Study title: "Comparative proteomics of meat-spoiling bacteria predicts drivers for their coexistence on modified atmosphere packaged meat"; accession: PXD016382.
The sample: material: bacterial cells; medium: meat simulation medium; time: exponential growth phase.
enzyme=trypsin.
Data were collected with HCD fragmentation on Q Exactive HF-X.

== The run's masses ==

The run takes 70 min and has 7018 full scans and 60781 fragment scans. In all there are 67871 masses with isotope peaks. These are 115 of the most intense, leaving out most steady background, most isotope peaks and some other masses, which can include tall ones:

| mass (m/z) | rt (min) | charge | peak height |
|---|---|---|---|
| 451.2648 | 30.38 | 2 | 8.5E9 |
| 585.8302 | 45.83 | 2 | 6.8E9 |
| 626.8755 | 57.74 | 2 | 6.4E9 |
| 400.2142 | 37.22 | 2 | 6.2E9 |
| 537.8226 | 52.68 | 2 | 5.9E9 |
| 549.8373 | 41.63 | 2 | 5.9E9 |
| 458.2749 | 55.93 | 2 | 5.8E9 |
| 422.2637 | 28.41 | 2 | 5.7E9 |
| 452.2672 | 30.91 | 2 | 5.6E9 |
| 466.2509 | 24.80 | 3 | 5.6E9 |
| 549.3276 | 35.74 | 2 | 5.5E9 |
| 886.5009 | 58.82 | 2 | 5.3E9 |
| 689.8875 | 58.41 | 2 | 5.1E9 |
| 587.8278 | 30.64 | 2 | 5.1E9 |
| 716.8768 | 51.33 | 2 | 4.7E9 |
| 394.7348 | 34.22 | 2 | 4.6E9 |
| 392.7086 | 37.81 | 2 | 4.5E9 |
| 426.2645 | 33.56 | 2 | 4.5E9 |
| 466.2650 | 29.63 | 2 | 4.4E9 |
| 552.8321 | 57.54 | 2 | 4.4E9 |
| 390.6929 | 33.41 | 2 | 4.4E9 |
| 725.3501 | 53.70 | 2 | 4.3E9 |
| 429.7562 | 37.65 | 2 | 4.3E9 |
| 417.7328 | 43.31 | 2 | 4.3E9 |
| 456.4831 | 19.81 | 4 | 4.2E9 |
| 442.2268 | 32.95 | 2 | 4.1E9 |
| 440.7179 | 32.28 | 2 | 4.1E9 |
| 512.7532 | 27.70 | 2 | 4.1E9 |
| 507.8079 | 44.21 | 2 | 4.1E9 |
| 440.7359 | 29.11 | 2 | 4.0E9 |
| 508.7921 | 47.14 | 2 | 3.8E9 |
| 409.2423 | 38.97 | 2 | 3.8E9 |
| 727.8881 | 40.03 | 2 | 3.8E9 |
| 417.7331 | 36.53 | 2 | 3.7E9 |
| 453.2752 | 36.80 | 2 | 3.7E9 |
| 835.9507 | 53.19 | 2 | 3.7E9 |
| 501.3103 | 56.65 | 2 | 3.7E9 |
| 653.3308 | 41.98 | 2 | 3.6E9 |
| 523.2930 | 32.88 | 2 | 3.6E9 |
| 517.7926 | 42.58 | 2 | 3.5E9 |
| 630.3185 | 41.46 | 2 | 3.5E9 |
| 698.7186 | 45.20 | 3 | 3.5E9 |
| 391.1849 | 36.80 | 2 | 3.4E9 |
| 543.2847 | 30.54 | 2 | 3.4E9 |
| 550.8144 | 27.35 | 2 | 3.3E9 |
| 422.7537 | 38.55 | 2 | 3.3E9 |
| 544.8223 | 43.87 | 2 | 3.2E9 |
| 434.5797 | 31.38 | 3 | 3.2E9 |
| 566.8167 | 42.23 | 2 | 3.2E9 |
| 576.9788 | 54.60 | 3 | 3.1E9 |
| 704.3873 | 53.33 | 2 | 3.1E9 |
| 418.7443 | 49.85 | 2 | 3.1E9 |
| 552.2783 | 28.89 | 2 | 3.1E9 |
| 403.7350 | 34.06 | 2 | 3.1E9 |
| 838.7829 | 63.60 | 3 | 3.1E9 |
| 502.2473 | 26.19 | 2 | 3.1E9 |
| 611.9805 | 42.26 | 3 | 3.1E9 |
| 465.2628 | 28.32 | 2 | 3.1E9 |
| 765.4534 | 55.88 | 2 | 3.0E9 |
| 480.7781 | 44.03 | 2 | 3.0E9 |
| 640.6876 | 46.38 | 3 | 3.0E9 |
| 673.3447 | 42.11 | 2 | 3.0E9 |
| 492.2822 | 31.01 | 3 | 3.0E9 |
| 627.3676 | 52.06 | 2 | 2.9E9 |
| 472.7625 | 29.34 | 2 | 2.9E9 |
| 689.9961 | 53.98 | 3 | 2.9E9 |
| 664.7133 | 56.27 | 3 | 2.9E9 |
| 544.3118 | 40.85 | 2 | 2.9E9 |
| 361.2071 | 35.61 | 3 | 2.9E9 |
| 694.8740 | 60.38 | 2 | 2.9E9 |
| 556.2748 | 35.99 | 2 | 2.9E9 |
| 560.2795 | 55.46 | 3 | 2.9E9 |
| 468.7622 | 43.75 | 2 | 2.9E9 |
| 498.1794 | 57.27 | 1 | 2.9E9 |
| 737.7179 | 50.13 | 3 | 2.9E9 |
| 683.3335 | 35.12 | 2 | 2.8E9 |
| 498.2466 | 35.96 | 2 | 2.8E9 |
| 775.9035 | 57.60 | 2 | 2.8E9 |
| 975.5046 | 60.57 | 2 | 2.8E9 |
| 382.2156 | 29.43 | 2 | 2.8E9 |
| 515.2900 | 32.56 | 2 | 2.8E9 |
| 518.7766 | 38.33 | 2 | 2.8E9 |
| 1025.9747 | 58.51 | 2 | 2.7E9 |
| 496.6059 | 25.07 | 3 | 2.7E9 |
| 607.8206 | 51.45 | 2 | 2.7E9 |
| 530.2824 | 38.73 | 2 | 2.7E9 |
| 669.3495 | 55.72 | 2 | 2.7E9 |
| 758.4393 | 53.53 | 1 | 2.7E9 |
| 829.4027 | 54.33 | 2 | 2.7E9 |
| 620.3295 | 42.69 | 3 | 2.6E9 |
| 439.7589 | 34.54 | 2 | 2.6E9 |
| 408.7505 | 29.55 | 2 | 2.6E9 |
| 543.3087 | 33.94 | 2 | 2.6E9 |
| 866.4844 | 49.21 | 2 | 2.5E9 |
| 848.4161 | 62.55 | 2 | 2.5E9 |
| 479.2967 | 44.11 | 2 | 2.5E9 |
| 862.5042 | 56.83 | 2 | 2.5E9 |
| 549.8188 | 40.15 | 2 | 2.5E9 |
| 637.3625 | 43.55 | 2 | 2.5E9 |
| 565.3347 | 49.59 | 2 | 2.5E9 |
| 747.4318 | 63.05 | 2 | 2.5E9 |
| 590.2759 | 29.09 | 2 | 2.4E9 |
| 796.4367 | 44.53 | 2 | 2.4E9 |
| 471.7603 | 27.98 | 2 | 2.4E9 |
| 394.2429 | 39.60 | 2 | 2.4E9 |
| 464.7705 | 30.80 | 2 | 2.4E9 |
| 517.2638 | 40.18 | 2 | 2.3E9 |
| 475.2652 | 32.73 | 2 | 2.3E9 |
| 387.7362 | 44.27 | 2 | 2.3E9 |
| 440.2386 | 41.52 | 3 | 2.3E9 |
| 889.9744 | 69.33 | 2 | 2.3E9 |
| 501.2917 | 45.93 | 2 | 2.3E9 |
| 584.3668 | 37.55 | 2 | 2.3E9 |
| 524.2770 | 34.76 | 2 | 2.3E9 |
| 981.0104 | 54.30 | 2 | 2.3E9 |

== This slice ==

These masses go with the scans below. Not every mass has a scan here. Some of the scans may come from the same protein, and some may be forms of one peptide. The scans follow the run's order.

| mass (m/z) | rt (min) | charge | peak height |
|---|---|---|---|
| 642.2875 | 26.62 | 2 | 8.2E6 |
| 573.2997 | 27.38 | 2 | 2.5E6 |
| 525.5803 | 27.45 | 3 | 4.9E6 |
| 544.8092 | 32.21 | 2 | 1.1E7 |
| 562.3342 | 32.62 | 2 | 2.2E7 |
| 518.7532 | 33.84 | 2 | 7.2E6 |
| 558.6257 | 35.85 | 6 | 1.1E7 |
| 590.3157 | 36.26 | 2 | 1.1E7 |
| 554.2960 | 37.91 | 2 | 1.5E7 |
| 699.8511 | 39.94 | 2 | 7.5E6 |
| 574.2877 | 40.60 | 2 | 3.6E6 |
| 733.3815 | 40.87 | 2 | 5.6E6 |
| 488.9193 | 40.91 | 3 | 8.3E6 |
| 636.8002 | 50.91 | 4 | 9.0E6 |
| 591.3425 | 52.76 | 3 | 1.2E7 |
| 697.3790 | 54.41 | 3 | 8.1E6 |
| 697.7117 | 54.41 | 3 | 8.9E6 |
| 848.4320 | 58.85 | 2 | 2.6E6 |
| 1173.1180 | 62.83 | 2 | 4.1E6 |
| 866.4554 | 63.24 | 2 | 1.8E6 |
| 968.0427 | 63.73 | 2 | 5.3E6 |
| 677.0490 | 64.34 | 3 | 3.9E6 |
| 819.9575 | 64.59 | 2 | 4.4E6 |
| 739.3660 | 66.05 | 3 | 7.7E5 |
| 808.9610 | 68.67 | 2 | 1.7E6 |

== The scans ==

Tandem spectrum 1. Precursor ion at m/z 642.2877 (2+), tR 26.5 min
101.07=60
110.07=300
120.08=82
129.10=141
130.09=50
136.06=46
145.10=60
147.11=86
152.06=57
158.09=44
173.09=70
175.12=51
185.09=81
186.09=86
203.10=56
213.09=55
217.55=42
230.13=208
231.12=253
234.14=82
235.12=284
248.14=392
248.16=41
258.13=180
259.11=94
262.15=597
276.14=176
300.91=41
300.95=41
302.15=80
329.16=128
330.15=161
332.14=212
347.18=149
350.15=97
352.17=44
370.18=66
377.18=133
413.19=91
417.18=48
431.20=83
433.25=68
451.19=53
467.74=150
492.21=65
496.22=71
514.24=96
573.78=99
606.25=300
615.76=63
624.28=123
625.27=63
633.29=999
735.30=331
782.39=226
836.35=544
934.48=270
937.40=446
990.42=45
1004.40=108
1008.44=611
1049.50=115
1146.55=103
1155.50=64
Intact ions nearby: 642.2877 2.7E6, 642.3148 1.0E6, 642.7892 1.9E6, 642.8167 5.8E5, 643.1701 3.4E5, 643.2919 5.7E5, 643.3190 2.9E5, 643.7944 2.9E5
Identified fragments:
m/z 101.07: a1
m/z 120.08: imm. F
m/z 145.10: internal-AT-CO
m/z 158.09: y1-NH3
m/z 173.09: internal-AT
m/z 175.12: y1
m/z 185.09: internal-TT-H2O
m/z 203.10: internal-TT
m/z 248.14: a2
m/z 258.13: b2-H2O
m/z 259.11: b2-NH3
m/z 262.15: y2
m/z 276.14: b2
m/z 329.16: b3-H2O
m/z 330.15: b3-NH3
m/z 347.18: b3
m/z 377.18: y3
m/z 431.20: b4-NH3
m/z 492.21: y4
m/z 606.25: y5
m/z 633.29: precursor-H2O 2+
m/z 735.30: y6
m/z 836.35: y7
m/z 937.40: y8
m/z 990.42: y9-H2O
m/z 1004.40: b9-H2O
m/z 1008.44: y9
m/z 1155.50: y10
Proposed peptides:
- QFATTENDDSR | confident, 99%
Protein: ATP-dependent helicase/nuclease subunit A (addA, A0ABS7V3R5)
Probable co-eluting peptide: HPDPQFEGQTK (2+), giving y1 147.11, b2 235.12, y2 248.16, b3 350.15, y4 433.25, y8 934.48, y9 1049.50

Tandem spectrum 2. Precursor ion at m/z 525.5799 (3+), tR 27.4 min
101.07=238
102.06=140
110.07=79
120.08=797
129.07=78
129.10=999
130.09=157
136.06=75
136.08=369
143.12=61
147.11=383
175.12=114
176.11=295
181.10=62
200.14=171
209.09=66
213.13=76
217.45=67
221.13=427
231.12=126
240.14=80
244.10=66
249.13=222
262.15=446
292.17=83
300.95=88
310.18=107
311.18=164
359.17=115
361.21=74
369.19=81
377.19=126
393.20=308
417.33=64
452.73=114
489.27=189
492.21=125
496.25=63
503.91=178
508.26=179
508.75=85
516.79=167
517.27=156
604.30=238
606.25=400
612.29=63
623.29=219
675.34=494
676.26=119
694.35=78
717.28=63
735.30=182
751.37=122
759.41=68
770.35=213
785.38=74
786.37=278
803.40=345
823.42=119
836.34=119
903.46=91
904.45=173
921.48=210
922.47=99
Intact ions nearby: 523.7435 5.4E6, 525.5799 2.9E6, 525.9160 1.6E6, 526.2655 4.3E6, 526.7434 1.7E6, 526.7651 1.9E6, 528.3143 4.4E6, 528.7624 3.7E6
Relative to scan 1, the neutral mass is about 291.16 Da heavier. Shared peaks include that scan's y1, y2, y3, y4, y5, y6 and y7.
Identified fragments:
m/z 101.07: imm. Q
m/z 102.06: imm. E
m/z 120.08: imm. F
m/z 136.08: imm. Y
m/z 175.12: y1
m/z 262.15: y2
m/z 292.17: b2
m/z 359.17: y3-H2O
m/z 377.19: y3
m/z 492.21: y4
m/z 606.25: y5
m/z 717.28: y6-H2O
m/z 735.30: y6
m/z 823.42: b7-NH3
m/z 836.34: y7
Proposed peptides:
- YKQFATTENDDSR | confident, 99%
Protein: ATP-dependent helicase/nuclease subunit A (addA, A0ABS7V3R5)
Probable co-eluting peptide: FTQADGAVDK (2+), giving y1 147.11, b2 249.13, y3 361.21, y5 489.27, y6 604.30, y7 675.34, y8 803.40

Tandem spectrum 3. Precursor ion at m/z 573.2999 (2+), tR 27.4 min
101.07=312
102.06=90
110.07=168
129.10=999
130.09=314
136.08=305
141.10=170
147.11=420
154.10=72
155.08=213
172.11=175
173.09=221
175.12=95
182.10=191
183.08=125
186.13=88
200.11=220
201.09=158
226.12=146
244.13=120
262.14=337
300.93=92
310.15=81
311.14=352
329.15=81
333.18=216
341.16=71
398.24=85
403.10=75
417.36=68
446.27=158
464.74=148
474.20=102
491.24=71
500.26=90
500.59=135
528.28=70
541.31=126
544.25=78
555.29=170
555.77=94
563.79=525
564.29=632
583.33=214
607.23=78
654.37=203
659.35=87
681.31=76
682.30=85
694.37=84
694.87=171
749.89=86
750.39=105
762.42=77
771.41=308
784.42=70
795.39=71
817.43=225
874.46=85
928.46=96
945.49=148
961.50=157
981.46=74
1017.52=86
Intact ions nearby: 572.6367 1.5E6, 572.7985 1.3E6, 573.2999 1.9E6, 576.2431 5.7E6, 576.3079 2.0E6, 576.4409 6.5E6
Identified fragments:
m/z 101.07: a1
m/z 110.07: imm. H
m/z 129.10: y1-H2O
m/z 130.09: y1-NH3
m/z 136.08: imm. Y
m/z 147.11: y1
m/z 172.11: a2
m/z 182.10: b2-H2O
m/z 183.08: b2-NH3
m/z 200.11: b2
m/z 244.13: y2-H2O
m/z 262.14: y2
m/z 310.15: b3-H2O
m/z 311.14: b3-NH3
m/z 333.18: y3
m/z 341.16: b6-H2O 2+
m/z 446.27: y4
m/z 464.74: y8-NH3 2+
m/z 474.20: b4-NH3
m/z 500.26: y9-NH3 2+
m/z 544.25: b5-H2O
m/z 563.79: precursor-H2O 2+
m/z 564.29: precursor-H2O 2+ isotope
m/z 583.33: y5
m/z 654.37: y6
m/z 682.30: b6-NH3
m/z 795.39: b7-NH3
m/z 817.43: y7
m/z 928.46: y8-NH3
m/z 945.49: y8
m/z 981.46: b9-NH3
Proposed peptides:
- QAQYAHLADK as its M+1 isotope | confident, 99%
Protein: ATP-dependent helicase/nuclease subunit A (addA, A0ABS7V3R5)

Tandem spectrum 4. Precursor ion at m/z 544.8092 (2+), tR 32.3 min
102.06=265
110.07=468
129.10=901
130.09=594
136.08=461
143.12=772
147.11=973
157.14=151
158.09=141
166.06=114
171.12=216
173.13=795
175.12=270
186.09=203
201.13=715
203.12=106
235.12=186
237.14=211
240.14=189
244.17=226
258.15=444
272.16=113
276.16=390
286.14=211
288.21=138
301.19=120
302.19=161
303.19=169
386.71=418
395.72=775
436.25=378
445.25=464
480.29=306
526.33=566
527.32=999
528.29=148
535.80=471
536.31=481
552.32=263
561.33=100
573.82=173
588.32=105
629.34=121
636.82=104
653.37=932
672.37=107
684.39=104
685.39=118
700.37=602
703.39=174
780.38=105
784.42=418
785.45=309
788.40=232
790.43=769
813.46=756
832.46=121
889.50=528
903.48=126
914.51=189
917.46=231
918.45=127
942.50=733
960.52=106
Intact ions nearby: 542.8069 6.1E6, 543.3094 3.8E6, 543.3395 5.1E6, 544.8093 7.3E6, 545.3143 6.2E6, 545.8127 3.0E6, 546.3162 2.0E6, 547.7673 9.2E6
Identified fragments:
m/z 102.06: a1
m/z 129.10: y1-H2O
m/z 130.09: y1-NH3
m/z 147.11: y1
m/z 258.15: y2-H2O
m/z 272.16: y5-H2O 2+
m/z 276.16: y2
m/z 480.29: y8 2+
m/z 535.80: precursor-H2O 2+
m/z 536.31: precursor-H2O 2+ isotope
m/z 561.33: y5
m/z 629.34: b5
m/z 672.37: a6
m/z 700.37: b6
m/z 785.45: y7-H2O
m/z 813.46: b7
m/z 914.51: a8
m/z 942.50: b8
Proposed peptides:
- ERLETALEK | confident, 99%
Protein: ATP-dependent helicase/nuclease subunit A (addA, A0ABS7V3R5)
Probable co-eluting peptide: TVVHTITYR (2+), giving y1 175.12, b2 201.13, y4 552.32, y5 653.37, y6 790.43, y7 889.50

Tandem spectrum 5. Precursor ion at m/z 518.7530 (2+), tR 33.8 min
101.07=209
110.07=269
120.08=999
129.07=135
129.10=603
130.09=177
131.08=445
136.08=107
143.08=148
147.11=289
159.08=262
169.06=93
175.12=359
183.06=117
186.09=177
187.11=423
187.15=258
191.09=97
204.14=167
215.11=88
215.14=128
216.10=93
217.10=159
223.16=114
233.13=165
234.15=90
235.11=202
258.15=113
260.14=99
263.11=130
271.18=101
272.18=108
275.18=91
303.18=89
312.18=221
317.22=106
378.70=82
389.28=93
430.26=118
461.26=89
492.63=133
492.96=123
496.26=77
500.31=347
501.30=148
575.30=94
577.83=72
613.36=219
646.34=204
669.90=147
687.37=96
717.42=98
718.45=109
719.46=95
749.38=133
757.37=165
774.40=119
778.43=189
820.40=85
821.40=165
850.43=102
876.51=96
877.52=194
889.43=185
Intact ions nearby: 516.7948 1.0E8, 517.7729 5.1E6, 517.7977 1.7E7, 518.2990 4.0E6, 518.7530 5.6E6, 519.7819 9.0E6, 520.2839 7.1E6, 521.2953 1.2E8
Identified fragments:
m/z 101.07: imm. Q
m/z 120.08: imm. F
m/z 129.10: y1-H2O
m/z 130.09: y1-NH3
m/z 147.11: y1
m/z 235.11: a2
m/z 258.15: y2-NH3
m/z 263.11: b2
m/z 275.18: y2
m/z 461.26: y3
m/z 575.30: y4
m/z 646.34: y5
m/z 757.37: y6-NH3
m/z 774.40: y6
m/z 889.43: y7
Proposed peptides:
- FDQANWQK | confident, 99%
Protein: a variant or close relative of ATP-dependent helicase/nuclease subunit A (addA, A0ABS7V3R5)

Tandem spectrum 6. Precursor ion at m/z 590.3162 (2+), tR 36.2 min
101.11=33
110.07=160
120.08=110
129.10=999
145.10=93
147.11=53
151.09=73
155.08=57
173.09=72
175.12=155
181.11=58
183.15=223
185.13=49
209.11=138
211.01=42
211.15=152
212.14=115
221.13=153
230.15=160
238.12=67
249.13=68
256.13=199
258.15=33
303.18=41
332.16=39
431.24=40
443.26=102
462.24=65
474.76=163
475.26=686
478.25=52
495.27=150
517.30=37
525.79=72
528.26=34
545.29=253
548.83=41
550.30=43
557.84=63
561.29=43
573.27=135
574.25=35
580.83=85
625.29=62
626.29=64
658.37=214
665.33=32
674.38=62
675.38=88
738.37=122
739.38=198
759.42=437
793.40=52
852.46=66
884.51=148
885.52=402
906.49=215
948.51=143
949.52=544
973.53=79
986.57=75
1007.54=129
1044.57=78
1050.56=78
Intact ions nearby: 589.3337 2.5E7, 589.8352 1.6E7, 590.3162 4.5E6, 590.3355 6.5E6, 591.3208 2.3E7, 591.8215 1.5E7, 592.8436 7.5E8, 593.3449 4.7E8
Identified fragments:
m/z 120.08: imm. F
m/z 145.10: a2
m/z 155.08: b2-H2O
m/z 173.09: b2
m/z 175.12: y1
m/z 256.13: b3-H2O
m/z 303.18: y2
m/z 431.24: y3
m/z 495.27: y8-H2O 2+
m/z 528.26: y4-NH3
m/z 545.29: y4
m/z 658.37: y5
m/z 759.42: y6
m/z 906.49: y7
m/z 1007.54: y8
Proposed peptides:
- ATTFTINQQR | confident, 99%
Protein: ATP-dependent helicase/nuclease subunit A (addA, A0ABS7V3R5)
Probable co-eluting peptide: KTPIIM[+15.9949]MTAR (2+), giving b2 230.15, y4 478.25, y5 625.29, y6 738.37, y8 948.51

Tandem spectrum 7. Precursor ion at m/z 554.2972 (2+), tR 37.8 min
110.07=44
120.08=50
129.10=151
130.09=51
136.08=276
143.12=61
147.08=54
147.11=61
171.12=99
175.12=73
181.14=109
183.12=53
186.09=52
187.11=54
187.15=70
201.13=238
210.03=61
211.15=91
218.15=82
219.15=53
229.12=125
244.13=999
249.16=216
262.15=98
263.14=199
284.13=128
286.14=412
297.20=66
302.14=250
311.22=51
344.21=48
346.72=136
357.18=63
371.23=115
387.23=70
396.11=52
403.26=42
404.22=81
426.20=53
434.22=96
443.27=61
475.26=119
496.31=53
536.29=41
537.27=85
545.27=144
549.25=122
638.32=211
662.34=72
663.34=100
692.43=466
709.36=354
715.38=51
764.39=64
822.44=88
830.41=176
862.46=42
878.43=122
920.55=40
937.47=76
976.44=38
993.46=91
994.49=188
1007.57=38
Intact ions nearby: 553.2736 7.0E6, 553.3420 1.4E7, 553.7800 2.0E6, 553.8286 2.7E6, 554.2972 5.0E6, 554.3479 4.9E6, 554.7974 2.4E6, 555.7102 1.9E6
Identified fragments:
m/z 129.10: y1-H2O
m/z 130.09: y1-NH3
m/z 136.08: imm. Y
m/z 143.12: a2
m/z 147.11: y1
m/z 171.12: b2
m/z 201.13: y2-NH3
m/z 218.15: y2
m/z 286.14: b3
m/z 357.18: internal-GDIA
m/z 404.22: y4
m/z 475.26: y5
m/z 638.32: y6
m/z 709.36: y7
m/z 822.44: y8
m/z 937.47: y9
m/z 994.49: y10
Proposed peptides:
- LGDIAYAGEAK | confident, 99%
Protein: ATP-dependent helicase/nuclease subunit A (addA, A0ABS7V3R5)

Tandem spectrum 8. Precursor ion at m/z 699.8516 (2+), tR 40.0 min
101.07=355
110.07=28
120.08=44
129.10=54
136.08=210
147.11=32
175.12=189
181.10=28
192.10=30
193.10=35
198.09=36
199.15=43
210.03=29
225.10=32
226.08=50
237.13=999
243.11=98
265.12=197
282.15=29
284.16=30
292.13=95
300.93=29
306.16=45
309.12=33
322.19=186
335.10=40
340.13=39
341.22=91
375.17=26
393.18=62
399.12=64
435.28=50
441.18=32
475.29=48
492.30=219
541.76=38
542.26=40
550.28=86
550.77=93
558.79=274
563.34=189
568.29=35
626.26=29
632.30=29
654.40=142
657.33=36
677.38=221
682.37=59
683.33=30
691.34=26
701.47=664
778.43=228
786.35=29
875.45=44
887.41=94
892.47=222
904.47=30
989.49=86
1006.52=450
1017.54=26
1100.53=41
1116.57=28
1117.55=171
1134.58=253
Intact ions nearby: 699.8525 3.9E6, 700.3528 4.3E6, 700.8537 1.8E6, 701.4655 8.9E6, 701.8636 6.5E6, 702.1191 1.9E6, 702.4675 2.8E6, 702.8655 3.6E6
Identified fragments:
m/z 101.07: imm. Q
m/z 120.08: imm. F
m/z 136.08: imm. Y
m/z 175.12: y1
m/z 237.13: a2
m/z 243.11: internal-QN
m/z 265.12: b2
m/z 292.13: internal-YQ
m/z 322.19: y2
m/z 375.17: b3-H2O
m/z 393.18: b3
m/z 435.28: y3
m/z 492.30: y4
m/z 558.79: y10-H2O 2+
m/z 563.34: y5
m/z 677.38: y6
m/z 778.43: y7
m/z 875.45: y8-NH3
m/z 892.47: y8
m/z 989.49: y9-NH3
m/z 1006.52: y9
m/z 1116.57: y10-H2O
m/z 1117.55: y10-NH3
m/z 1134.58: y10
Proposed peptides:
- TYQNNTNAGLFR | confident, 99%
Protein: ATP-dependent helicase/nuclease subunit A (addA, A0ABS7V3R5)

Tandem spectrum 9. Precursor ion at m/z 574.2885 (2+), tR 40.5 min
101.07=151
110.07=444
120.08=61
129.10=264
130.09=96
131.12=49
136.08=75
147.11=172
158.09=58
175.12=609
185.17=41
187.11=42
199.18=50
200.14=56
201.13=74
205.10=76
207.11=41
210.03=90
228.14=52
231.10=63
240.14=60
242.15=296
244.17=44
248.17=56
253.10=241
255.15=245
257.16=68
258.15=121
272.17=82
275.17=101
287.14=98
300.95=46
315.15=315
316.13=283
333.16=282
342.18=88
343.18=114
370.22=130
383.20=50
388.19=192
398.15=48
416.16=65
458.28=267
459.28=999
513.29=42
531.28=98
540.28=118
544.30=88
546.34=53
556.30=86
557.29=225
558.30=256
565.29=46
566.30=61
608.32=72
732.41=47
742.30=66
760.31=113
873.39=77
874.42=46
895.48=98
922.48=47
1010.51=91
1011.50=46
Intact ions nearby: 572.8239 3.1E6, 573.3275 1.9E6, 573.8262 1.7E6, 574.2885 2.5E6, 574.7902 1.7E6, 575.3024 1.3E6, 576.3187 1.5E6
Identified fragments:
m/z 101.07: imm. Q
m/z 110.07: imm. H
m/z 129.10: y1-H2O
m/z 130.09: y1-NH3
m/z 136.08: imm. Y
m/z 147.11: y1
m/z 253.10: b2
m/z 257.16: y2-H2O
m/z 258.15: y2-NH3
m/z 275.17: y2
m/z 398.15: b3-H2O
m/z 416.16: b3
m/z 546.34: y5
m/z 732.41: y6
m/z 742.30: b6-H2O
m/z 760.31: b6
m/z 873.39: b7
m/z 895.48: y7
m/z 1010.51: y8
Proposed peptides:
- HDYWSALQK | confident, 99%
Protein: ATP-dependent helicase/nuclease subunit A (addA, A0ABS7V3R5)

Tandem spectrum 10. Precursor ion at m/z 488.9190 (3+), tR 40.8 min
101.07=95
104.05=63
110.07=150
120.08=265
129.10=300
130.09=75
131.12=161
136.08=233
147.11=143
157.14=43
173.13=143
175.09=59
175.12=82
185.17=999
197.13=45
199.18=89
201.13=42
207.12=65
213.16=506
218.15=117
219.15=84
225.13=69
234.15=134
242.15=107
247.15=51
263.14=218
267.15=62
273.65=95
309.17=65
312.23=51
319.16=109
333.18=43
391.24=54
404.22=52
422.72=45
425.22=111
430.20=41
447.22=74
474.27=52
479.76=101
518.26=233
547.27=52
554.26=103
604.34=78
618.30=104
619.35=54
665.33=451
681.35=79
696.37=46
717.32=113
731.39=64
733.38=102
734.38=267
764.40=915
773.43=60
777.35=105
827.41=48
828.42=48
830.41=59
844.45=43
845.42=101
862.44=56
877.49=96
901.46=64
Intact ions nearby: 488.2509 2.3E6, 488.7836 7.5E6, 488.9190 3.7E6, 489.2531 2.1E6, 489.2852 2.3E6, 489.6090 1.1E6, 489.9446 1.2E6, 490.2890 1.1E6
Identified fragments:
m/z 101.07: a1
m/z 110.07: imm. H
m/z 136.08: imm. Y
m/z 175.12: y1
m/z 273.65: b5-H2O 2+
m/z 309.17: b6-H2O 2+
m/z 425.22: y3
m/z 547.27: b5-NH3
m/z 554.26: y4
m/z 618.30: b6-NH3
m/z 717.32: y5
m/z 731.39: b7-NH3
m/z 830.41: y6
m/z 901.46: y7
Proposed peptides:
- QANLHALYEYSR | confident, 99%
Protein: a variant or close relative of ATP-dependent helicase/nuclease subunit A (addA, A0ABS7V3R5)
Probable co-eluting peptide: VIVFAQGDK (2+), giving y1 147.11, b2 213.16, b3 312.23, y3 319.16, y4 447.22, y5 518.26, y6 665.33, y7 764.40, y8 877.49

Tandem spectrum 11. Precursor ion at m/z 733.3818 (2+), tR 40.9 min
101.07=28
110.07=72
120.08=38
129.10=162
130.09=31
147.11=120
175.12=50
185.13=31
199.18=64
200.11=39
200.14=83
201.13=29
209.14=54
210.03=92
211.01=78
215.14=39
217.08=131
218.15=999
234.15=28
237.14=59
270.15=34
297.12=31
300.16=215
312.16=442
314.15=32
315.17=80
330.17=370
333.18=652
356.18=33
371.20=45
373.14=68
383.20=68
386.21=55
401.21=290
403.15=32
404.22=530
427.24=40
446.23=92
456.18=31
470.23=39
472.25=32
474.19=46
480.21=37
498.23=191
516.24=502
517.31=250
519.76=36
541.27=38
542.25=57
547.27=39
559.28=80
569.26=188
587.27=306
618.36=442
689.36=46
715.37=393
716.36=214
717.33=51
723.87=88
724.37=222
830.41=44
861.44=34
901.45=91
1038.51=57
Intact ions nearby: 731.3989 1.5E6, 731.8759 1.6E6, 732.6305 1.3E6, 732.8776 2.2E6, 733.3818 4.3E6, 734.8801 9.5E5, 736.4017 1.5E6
Identified fragments:
m/z 101.07: a1
m/z 110.07: imm. H
m/z 175.12: y1
m/z 200.11: b2
m/z 297.12: b3-NH3
m/z 314.15: b3
m/z 427.24: b4
m/z 519.76: y8 2+
m/z 547.27: b5-NH3
m/z 717.33: y5
m/z 723.87: precursor-H2O 2+
m/z 724.37: precursor-NH3 2+
m/z 830.41: y6
m/z 901.45: y7
m/z 1038.51: y8
Proposed peptides:
- QANLHALYEYSR as its M+1 isotope | possible, 60%
Protein: a variant or close relative of ATP-dependent helicase/nuclease subunit A (addA, A0ABS7V3R5), if the peptide is right

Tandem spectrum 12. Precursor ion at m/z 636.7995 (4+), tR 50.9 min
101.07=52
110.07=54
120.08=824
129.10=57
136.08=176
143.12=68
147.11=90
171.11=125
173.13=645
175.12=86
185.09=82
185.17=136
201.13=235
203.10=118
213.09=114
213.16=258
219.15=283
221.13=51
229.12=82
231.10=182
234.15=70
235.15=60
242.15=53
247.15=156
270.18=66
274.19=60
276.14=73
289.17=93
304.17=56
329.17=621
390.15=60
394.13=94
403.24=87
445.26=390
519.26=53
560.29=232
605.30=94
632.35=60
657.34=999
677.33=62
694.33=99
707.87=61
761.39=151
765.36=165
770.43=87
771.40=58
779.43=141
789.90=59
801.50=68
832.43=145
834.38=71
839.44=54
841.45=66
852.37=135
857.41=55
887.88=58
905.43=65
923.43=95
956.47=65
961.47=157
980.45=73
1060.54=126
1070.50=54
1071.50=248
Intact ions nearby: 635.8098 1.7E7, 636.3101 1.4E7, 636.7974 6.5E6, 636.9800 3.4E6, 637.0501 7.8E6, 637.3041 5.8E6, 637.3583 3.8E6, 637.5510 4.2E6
Identified fragments: nothing assigned
Proposed peptides: no confident match

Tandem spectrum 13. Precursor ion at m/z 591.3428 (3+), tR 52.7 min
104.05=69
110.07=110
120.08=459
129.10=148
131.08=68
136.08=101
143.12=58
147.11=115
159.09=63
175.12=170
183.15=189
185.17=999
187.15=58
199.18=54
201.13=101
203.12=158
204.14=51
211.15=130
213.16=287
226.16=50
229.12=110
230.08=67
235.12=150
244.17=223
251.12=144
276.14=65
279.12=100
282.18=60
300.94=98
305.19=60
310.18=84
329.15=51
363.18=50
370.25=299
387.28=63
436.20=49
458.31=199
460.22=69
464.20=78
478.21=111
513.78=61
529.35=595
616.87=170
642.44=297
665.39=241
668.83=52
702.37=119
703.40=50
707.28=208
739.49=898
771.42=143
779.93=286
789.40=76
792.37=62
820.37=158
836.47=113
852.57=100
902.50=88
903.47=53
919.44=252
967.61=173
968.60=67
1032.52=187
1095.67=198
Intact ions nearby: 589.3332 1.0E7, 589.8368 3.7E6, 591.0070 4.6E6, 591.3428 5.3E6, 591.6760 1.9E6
Identified fragments:
m/z 110.07: imm. H
m/z 175.12: y1
m/z 183.15: internal-IP-CO
m/z 185.17: a2
m/z 201.13: internal-ID-CO
m/z 211.15: internal-IP
m/z 213.16: b2
m/z 229.12: internal-ID
m/z 230.08: internal-DN
m/z 235.12: internal-PH
m/z 282.18: internal-PLA
m/z 310.18: b3-H2O
m/z 363.18: internal-PHQ
m/z 370.25: y7 2+
m/z 387.28: y3
m/z 458.31: y4
m/z 460.22: b8 2+
m/z 464.20: internal-DNPH
m/z 478.21: internal-PHQD
m/z 529.35: y5
m/z 616.87: y11 2+
m/z 642.44: y6
m/z 665.39: y12 2+
m/z 739.49: y7
m/z 771.42: y14-NH3 2+
m/z 779.93: y14 2+
m/z 836.47: y15 2+
m/z 852.57: y8
m/z 919.44: b8
m/z 967.61: y9
m/z 1032.52: b9
m/z 1095.67: y10
Proposed peptides:
- VIDNPHQDIPLAAVLR as its M+1 isotope | confident, 99%
Protein: ATP-dependent helicase/nuclease subunit A (addA, A0ABS7V3R5)

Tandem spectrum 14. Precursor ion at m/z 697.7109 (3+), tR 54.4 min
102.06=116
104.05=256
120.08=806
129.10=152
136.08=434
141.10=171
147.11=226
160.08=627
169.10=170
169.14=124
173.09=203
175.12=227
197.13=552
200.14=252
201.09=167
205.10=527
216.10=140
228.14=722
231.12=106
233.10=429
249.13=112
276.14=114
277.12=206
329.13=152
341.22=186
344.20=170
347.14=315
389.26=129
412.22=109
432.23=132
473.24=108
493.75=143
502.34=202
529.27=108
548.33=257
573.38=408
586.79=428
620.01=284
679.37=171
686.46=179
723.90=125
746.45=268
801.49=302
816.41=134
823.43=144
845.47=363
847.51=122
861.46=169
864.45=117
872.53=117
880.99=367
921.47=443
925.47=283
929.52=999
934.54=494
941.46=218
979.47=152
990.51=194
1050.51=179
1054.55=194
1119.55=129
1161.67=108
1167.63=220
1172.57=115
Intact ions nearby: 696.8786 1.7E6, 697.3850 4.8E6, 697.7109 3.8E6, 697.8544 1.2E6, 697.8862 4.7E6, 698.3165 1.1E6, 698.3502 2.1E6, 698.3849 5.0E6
Identified fragments:
m/z 104.05: imm. M
m/z 136.08: imm. Y
m/z 175.12: y1
m/z 205.10: a2
m/z 233.10: b2
m/z 389.26: y3
m/z 502.34: y4
m/z 573.38: y5
m/z 620.01: y17 3+
m/z 686.46: y6
m/z 801.49: y7
m/z 845.47: y15 2+
m/z 872.53: y8
m/z 880.99: y16 2+
m/z 929.52: y17 2+
Proposed peptides:
- MTPAGMRPVNYADIAILTR as its M+1 isotope | confident, 99%
Protein: ATP-dependent helicase/nuclease subunit A (addA, A0ABS7V3R5)

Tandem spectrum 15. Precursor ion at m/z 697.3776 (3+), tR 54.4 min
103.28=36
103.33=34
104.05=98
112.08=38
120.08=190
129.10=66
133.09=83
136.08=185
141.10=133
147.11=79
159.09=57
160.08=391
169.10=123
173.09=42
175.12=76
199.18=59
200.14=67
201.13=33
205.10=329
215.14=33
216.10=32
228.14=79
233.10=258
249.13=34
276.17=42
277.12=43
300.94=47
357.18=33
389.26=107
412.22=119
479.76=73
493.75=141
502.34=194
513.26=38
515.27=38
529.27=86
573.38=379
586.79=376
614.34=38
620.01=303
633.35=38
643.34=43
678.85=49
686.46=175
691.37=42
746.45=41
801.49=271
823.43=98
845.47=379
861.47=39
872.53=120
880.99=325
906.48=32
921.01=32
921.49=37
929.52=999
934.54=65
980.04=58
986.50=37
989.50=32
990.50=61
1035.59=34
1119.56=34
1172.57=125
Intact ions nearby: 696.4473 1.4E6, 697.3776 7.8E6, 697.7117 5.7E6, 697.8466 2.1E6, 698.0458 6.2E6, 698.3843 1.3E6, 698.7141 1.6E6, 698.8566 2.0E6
Identified fragments:
m/z 104.05: imm. M
m/z 136.08: imm. Y
m/z 141.10: internal-PA-CO
m/z 169.10: internal-PA
m/z 175.12: y1
m/z 205.10: a2
m/z 215.14: internal-LT
m/z 233.10: b2
m/z 276.17: y2
m/z 389.26: y3
m/z 502.34: y4
m/z 573.38: y5
m/z 620.01: y17 3+
m/z 686.46: y6
m/z 691.37: precursor-H2O 3+
m/z 801.49: y7
m/z 845.47: y15 2+
m/z 872.53: y8
m/z 880.99: y16 2+
m/z 921.01: y17-NH3 2+
m/z 929.52: y17 2+
m/z 980.04: y18 2+
m/z 1035.59: y9
Proposed peptides:
- MTPAGMRPVNYADIAILTR | confident, 99%
Protein: ATP-dependent helicase/nuclease subunit A (addA, A0ABS7V3R5)

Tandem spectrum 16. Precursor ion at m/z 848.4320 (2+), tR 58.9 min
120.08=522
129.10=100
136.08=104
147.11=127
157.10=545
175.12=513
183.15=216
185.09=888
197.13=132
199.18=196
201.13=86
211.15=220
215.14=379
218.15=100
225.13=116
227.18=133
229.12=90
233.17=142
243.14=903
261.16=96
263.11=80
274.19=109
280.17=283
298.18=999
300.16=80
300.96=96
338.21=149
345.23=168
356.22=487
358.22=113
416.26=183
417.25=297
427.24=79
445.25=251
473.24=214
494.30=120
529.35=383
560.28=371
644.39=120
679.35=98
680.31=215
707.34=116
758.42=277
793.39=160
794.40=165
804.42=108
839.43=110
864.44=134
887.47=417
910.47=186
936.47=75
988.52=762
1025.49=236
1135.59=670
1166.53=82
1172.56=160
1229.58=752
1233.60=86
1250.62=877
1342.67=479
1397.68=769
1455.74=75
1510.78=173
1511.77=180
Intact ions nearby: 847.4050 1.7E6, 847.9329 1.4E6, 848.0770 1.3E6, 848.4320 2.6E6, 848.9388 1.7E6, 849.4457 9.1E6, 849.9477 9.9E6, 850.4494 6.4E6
Identified fragments:
m/z 120.08: imm. F
m/z 157.10: a2
m/z 175.12: y1
m/z 183.15: internal-PL-CO
m/z 185.09: b2
m/z 201.13: internal-DL-CO
m/z 211.15: internal-PL
m/z 229.12: internal-DL
m/z 233.17: internal-LF-CO
m/z 261.16: internal-LF
m/z 263.11: internal-FD
m/z 274.19: y2
m/z 280.17: b3-H2O
m/z 298.18: b3
m/z 300.16: internal-DLA
m/z 345.23: y3
m/z 358.22: internal-PLF
m/z 416.26: y4
m/z 417.25: a4
m/z 427.24: b4-H2O
m/z 445.25: b4
m/z 473.24: internal-PLFD
m/z 529.35: y5
m/z 560.28: b5
m/z 644.39: y6
m/z 679.35: a6
m/z 707.34: b6
m/z 758.42: y7
m/z 804.42: y14 2+
m/z 887.47: y8
m/z 988.52: y9
m/z 1135.59: y10
m/z 1233.60: y11-NH3
m/z 1250.62: y11
m/z 1397.68: y12
m/z 1510.78: y13
m/z 1511.77: y13 isotope
Proposed peptides:
- SPLFDFTENDLAAVR as its M+1 isotope | confident, 99%
Protein: ATP-dependent helicase/nuclease subunit A (addA, A0ABS7V3R5)

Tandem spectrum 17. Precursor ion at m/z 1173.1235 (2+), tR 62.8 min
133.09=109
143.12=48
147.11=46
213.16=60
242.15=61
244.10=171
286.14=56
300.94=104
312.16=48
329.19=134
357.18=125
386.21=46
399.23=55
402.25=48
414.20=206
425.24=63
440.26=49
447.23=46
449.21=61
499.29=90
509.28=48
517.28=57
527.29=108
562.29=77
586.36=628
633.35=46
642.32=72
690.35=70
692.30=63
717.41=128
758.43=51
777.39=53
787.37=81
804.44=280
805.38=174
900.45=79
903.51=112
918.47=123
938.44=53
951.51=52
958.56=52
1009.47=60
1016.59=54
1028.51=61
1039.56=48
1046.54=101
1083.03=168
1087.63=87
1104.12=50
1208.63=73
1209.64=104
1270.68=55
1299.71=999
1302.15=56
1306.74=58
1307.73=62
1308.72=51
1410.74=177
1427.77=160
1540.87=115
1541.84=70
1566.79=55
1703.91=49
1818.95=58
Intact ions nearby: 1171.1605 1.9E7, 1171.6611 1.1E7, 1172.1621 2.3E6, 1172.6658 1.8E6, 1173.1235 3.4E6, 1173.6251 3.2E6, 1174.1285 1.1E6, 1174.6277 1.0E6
Identified fragments:
m/z 147.11: y1
m/z 213.16: internal-LV
m/z 242.15: internal-LQ
m/z 244.10: b3
m/z 286.14: internal-GID
m/z 329.19: a4
m/z 357.18: b4
m/z 386.21: a5
m/z 399.23: internal-IGID
m/z 414.20: b5
m/z 440.26: internal-PTLQ
m/z 449.21: internal-GIDY
m/z 499.29: a6
m/z 509.28: b6-H2O
m/z 527.29: b6
m/z 586.36: y5
m/z 642.32: b7
m/z 717.41: y6
m/z 777.39: a8
m/z 787.37: b8-H2O
m/z 804.44: y7
m/z 805.38: b8
m/z 900.45: b9-H2O
m/z 903.51: y8
m/z 918.47: b9
m/z 1016.59: y9
m/z 1028.51: b10-H2O
m/z 1046.54: b10
m/z 1087.63: y10
m/z 1299.71: y12
m/z 1410.74: y13-NH3
m/z 1427.77: y13
m/z 1540.87: y14
m/z 1818.95: y16
Proposed peptides:
- DAGIGIDYLQPDALVSMPTLQK | confident, 99%
Protein: ATP-dependent helicase/nuclease subunit A (addA, A0ABS7V3R5)

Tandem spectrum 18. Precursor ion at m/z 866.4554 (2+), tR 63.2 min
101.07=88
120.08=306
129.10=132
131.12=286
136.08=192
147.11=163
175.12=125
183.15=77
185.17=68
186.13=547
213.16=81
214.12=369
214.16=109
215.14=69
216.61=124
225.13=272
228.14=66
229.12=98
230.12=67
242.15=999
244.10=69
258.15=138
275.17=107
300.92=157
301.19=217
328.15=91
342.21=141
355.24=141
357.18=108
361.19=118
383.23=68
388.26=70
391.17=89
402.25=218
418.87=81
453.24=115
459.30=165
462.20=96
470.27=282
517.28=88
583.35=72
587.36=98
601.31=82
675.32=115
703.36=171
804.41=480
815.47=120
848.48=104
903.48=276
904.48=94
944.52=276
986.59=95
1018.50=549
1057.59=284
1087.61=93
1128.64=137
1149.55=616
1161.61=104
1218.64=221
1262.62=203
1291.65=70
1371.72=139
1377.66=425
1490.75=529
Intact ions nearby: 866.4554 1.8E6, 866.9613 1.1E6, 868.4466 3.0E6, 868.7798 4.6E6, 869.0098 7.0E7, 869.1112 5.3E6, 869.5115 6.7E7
Identified fragments:
m/z 101.07: imm. Q
m/z 175.12: y1
m/z 214.16: a2
m/z 225.13: b2-NH3
m/z 228.14: internal-NL
m/z 229.12: internal-LD
m/z 242.15: b2
m/z 342.21: internal-LDL
m/z 355.24: b3
m/z 357.18: internal-QLD
m/z 402.25: y3
m/z 453.24: b4-NH3
m/z 470.27: b4
m/z 517.28: y4
m/z 583.35: b5
m/z 703.36: y5
m/z 804.41: y6
m/z 903.48: y7
m/z 1018.50: y8
m/z 1149.55: y9
m/z 1262.62: y10
m/z 1377.66: y11
m/z 1490.75: y12
Proposed peptides:
- IQLDLMDVTWDNLR | confident, 99%
Protein: ATP-dependent helicase/nuclease subunit A (addA, A0ABS7V3R5)

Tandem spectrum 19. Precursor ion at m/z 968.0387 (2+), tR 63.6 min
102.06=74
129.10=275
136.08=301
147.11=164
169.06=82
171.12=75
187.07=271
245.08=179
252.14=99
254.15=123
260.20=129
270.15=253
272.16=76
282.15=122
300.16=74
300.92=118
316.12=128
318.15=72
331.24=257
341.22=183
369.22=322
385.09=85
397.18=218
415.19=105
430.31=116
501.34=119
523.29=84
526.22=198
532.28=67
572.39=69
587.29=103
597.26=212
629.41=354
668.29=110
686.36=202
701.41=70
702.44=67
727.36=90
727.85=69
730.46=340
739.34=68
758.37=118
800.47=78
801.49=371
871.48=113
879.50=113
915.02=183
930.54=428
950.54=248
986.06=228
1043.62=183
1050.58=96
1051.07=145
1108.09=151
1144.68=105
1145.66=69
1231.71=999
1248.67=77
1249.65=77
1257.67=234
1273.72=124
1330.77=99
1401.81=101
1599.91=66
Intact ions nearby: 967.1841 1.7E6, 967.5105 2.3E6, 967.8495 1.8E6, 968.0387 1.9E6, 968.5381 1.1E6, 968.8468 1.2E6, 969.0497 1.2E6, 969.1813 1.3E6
Identified fragments:
m/z 129.10: y1-H2O
m/z 136.08: imm. Y
m/z 147.11: y1
m/z 252.14: internal-PTA-H2O
m/z 254.15: internal-TAV-H2O
m/z 270.15: internal-PTA
m/z 272.16: internal-TAV
m/z 318.15: b3-H2O
m/z 587.29: b6-H2O
m/z 686.36: b7-H2O
m/z 701.41: y13 2+
m/z 702.44: y6
m/z 1231.71: y11
m/z 1330.77: y12
m/z 1401.81: y13
m/z 1599.91: y15
Proposed peptides:
- ATYPTAVPAVFDIDIITK | probable, 90%
Protein: ATP-dependent helicase/nuclease subunit A (addA, A0ABS7V3R5)

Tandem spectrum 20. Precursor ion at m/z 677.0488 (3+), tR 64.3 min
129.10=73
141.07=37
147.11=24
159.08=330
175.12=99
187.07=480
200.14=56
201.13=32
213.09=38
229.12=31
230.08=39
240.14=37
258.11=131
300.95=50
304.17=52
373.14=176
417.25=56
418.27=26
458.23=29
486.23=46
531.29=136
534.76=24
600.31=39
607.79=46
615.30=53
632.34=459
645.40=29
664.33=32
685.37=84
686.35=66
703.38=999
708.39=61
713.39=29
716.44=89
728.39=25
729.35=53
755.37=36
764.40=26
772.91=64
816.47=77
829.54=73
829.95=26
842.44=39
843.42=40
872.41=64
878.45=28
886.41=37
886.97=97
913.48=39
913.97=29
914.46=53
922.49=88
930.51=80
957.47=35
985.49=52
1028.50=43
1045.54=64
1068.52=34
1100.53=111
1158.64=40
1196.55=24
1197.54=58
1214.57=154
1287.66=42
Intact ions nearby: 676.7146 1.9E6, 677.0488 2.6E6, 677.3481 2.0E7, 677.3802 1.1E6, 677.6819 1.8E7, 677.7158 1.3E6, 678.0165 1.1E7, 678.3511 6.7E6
Identified fragments:
m/z 129.10: y1-H2O
m/z 147.11: y1
m/z 201.13: y4-NH3 2+
m/z 418.27: y4
m/z 534.76: b10-H2O 2+
m/z 600.31: b11 2+
m/z 645.40: y6
m/z 716.44: y7
m/z 755.37: b7
m/z 829.54: y8
m/z 886.41: b8
m/z 1068.52: b10-H2O
Proposed peptides:
- GIKDEPDMLSILAQVTAVK as its M+1 isotope | probable, 85%
Protein: ATP-dependent helicase/nuclease subunit A (addA, A0ABS7V3R5)

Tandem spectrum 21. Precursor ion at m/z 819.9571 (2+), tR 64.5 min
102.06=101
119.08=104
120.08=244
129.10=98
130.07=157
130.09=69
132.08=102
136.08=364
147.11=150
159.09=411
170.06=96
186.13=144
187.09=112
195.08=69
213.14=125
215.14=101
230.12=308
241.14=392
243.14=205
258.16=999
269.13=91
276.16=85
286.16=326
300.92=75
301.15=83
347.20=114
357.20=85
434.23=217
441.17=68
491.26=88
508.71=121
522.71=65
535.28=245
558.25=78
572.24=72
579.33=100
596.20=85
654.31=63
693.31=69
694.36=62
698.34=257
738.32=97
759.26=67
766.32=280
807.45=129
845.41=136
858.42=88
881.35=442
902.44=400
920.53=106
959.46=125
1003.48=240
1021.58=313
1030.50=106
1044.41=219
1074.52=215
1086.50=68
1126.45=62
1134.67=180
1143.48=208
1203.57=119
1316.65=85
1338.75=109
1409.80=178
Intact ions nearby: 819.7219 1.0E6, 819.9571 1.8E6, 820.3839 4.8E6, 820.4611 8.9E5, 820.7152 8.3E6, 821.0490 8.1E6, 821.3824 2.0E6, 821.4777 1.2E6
Identified fragments:
m/z 120.08: imm. F
m/z 136.08: imm. Y
m/z 230.12: b2
m/z 286.16: y2-NH3
m/z 301.15: b3
m/z 579.33: y4
m/z 694.36: y5
m/z 807.45: y6
m/z 920.53: y7
m/z 1021.58: y8
m/z 1134.67: y9
m/z 1338.75: y11
m/z 1409.80: y12
Proposed peptides:
- TQAGFITIIDYLQR | confident, 99%
Protein: ATP-dependent helicase/nuclease subunit A (addA, A0ABS7V3R5)

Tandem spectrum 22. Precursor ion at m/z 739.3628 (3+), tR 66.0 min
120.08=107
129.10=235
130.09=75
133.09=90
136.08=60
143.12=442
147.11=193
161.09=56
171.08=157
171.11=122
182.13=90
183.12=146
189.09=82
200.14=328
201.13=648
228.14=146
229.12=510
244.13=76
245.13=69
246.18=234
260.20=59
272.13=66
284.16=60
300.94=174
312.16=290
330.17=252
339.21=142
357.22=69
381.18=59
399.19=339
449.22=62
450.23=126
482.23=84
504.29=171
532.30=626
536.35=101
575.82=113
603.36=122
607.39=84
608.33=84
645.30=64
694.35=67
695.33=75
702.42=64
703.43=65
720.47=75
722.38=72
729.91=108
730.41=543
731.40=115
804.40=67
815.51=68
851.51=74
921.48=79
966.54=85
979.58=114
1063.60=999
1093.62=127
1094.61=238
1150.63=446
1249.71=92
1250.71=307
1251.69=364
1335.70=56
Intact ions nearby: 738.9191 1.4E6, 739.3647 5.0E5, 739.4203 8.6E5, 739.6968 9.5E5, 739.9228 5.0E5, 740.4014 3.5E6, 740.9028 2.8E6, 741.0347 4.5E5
Identified fragments: nothing assigned
Proposed peptides: no confident match

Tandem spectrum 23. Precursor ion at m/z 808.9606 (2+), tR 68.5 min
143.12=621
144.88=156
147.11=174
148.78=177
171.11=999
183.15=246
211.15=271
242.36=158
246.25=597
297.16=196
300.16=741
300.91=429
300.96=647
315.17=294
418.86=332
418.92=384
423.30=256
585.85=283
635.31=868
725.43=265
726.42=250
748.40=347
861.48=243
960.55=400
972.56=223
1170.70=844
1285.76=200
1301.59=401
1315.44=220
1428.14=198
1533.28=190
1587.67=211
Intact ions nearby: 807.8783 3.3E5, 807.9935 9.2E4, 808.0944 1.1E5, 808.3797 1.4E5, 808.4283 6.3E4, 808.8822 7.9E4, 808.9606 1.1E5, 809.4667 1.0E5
Identified fragments:
m/z 143.12: a2
m/z 147.11: y1
m/z 171.11: b2
m/z 183.15: internal-PI-CO
m/z 211.15: internal-PI
m/z 300.16: b3
m/z 423.30: internal-PIVI
m/z 585.85: y10 2+
m/z 635.31: y5
m/z 748.40: y6
m/z 861.48: y7
m/z 960.55: y8
m/z 1170.70: y10
Proposed peptides:
- GLEFPIVILPEFDK | confident, 99%
Protein: ATP-dependent helicase/nuclease subunit A (addA, A0ABS7V3R5)

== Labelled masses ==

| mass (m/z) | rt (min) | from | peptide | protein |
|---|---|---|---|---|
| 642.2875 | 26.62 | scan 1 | QFATTENDDSR | addA |
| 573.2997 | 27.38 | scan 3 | QAQYAHLADK as its M+1 isotope | addA |
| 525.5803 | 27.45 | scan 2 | YKQFATTENDDSR | addA |
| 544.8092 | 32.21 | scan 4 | ERLETALEK | addA |
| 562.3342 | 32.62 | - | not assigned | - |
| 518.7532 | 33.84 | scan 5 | FDQANWQK | a variant or close relative of addA |
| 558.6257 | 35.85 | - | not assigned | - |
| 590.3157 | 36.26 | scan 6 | ATTFTINQQR | addA |
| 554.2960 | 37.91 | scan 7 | LGDIAYAGEAK | addA |
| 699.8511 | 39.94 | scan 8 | TYQNNTNAGLFR | addA |
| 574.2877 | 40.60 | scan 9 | HDYWSALQK | addA |
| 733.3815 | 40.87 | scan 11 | QANLHALYEYSR as its M+1 isotope (uncertain) | a variant or close relative of addA, if the peptide is right |
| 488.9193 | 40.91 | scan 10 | QANLHALYEYSR | a variant or close relative of addA |
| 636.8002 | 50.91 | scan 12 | not assigned | - |
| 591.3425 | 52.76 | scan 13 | VIDNPHQDIPLAAVLR as its M+1 isotope | addA |
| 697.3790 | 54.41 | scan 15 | MTPAGMRPVNYADIAILTR | addA |
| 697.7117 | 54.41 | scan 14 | MTPAGMRPVNYADIAILTR as its M+1 isotope | addA |
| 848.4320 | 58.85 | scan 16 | SPLFDFTENDLAAVR as its M+1 isotope | addA |
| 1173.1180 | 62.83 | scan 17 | DAGIGIDYLQPDALVSMPTLQK | addA |
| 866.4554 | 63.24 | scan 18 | IQLDLMDVTWDNLR | addA |
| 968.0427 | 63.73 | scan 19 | ATYPTAVPAVFDIDIITK | addA |
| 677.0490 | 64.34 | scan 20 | GIKDEPDMLSILAQVTAVK as its M+1 isotope | addA |
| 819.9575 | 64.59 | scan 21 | TQAGFITIIDYLQR | addA |
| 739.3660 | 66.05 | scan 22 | not assigned | - |
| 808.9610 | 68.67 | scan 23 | GLEFPIVILPEFDK | addA |

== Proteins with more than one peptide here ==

- Scans 1, 2, 3, 4, 5, 6, 7, 8, 9, 10, 13, 14, 15, 16, 17, 18, 19, 20, 21 and 23: 19 peptides of ATP-dependent helicase/nuclease subunit A (addA, A0ABS7V3R5) or of its close relatives. Scan 11 may belong here too.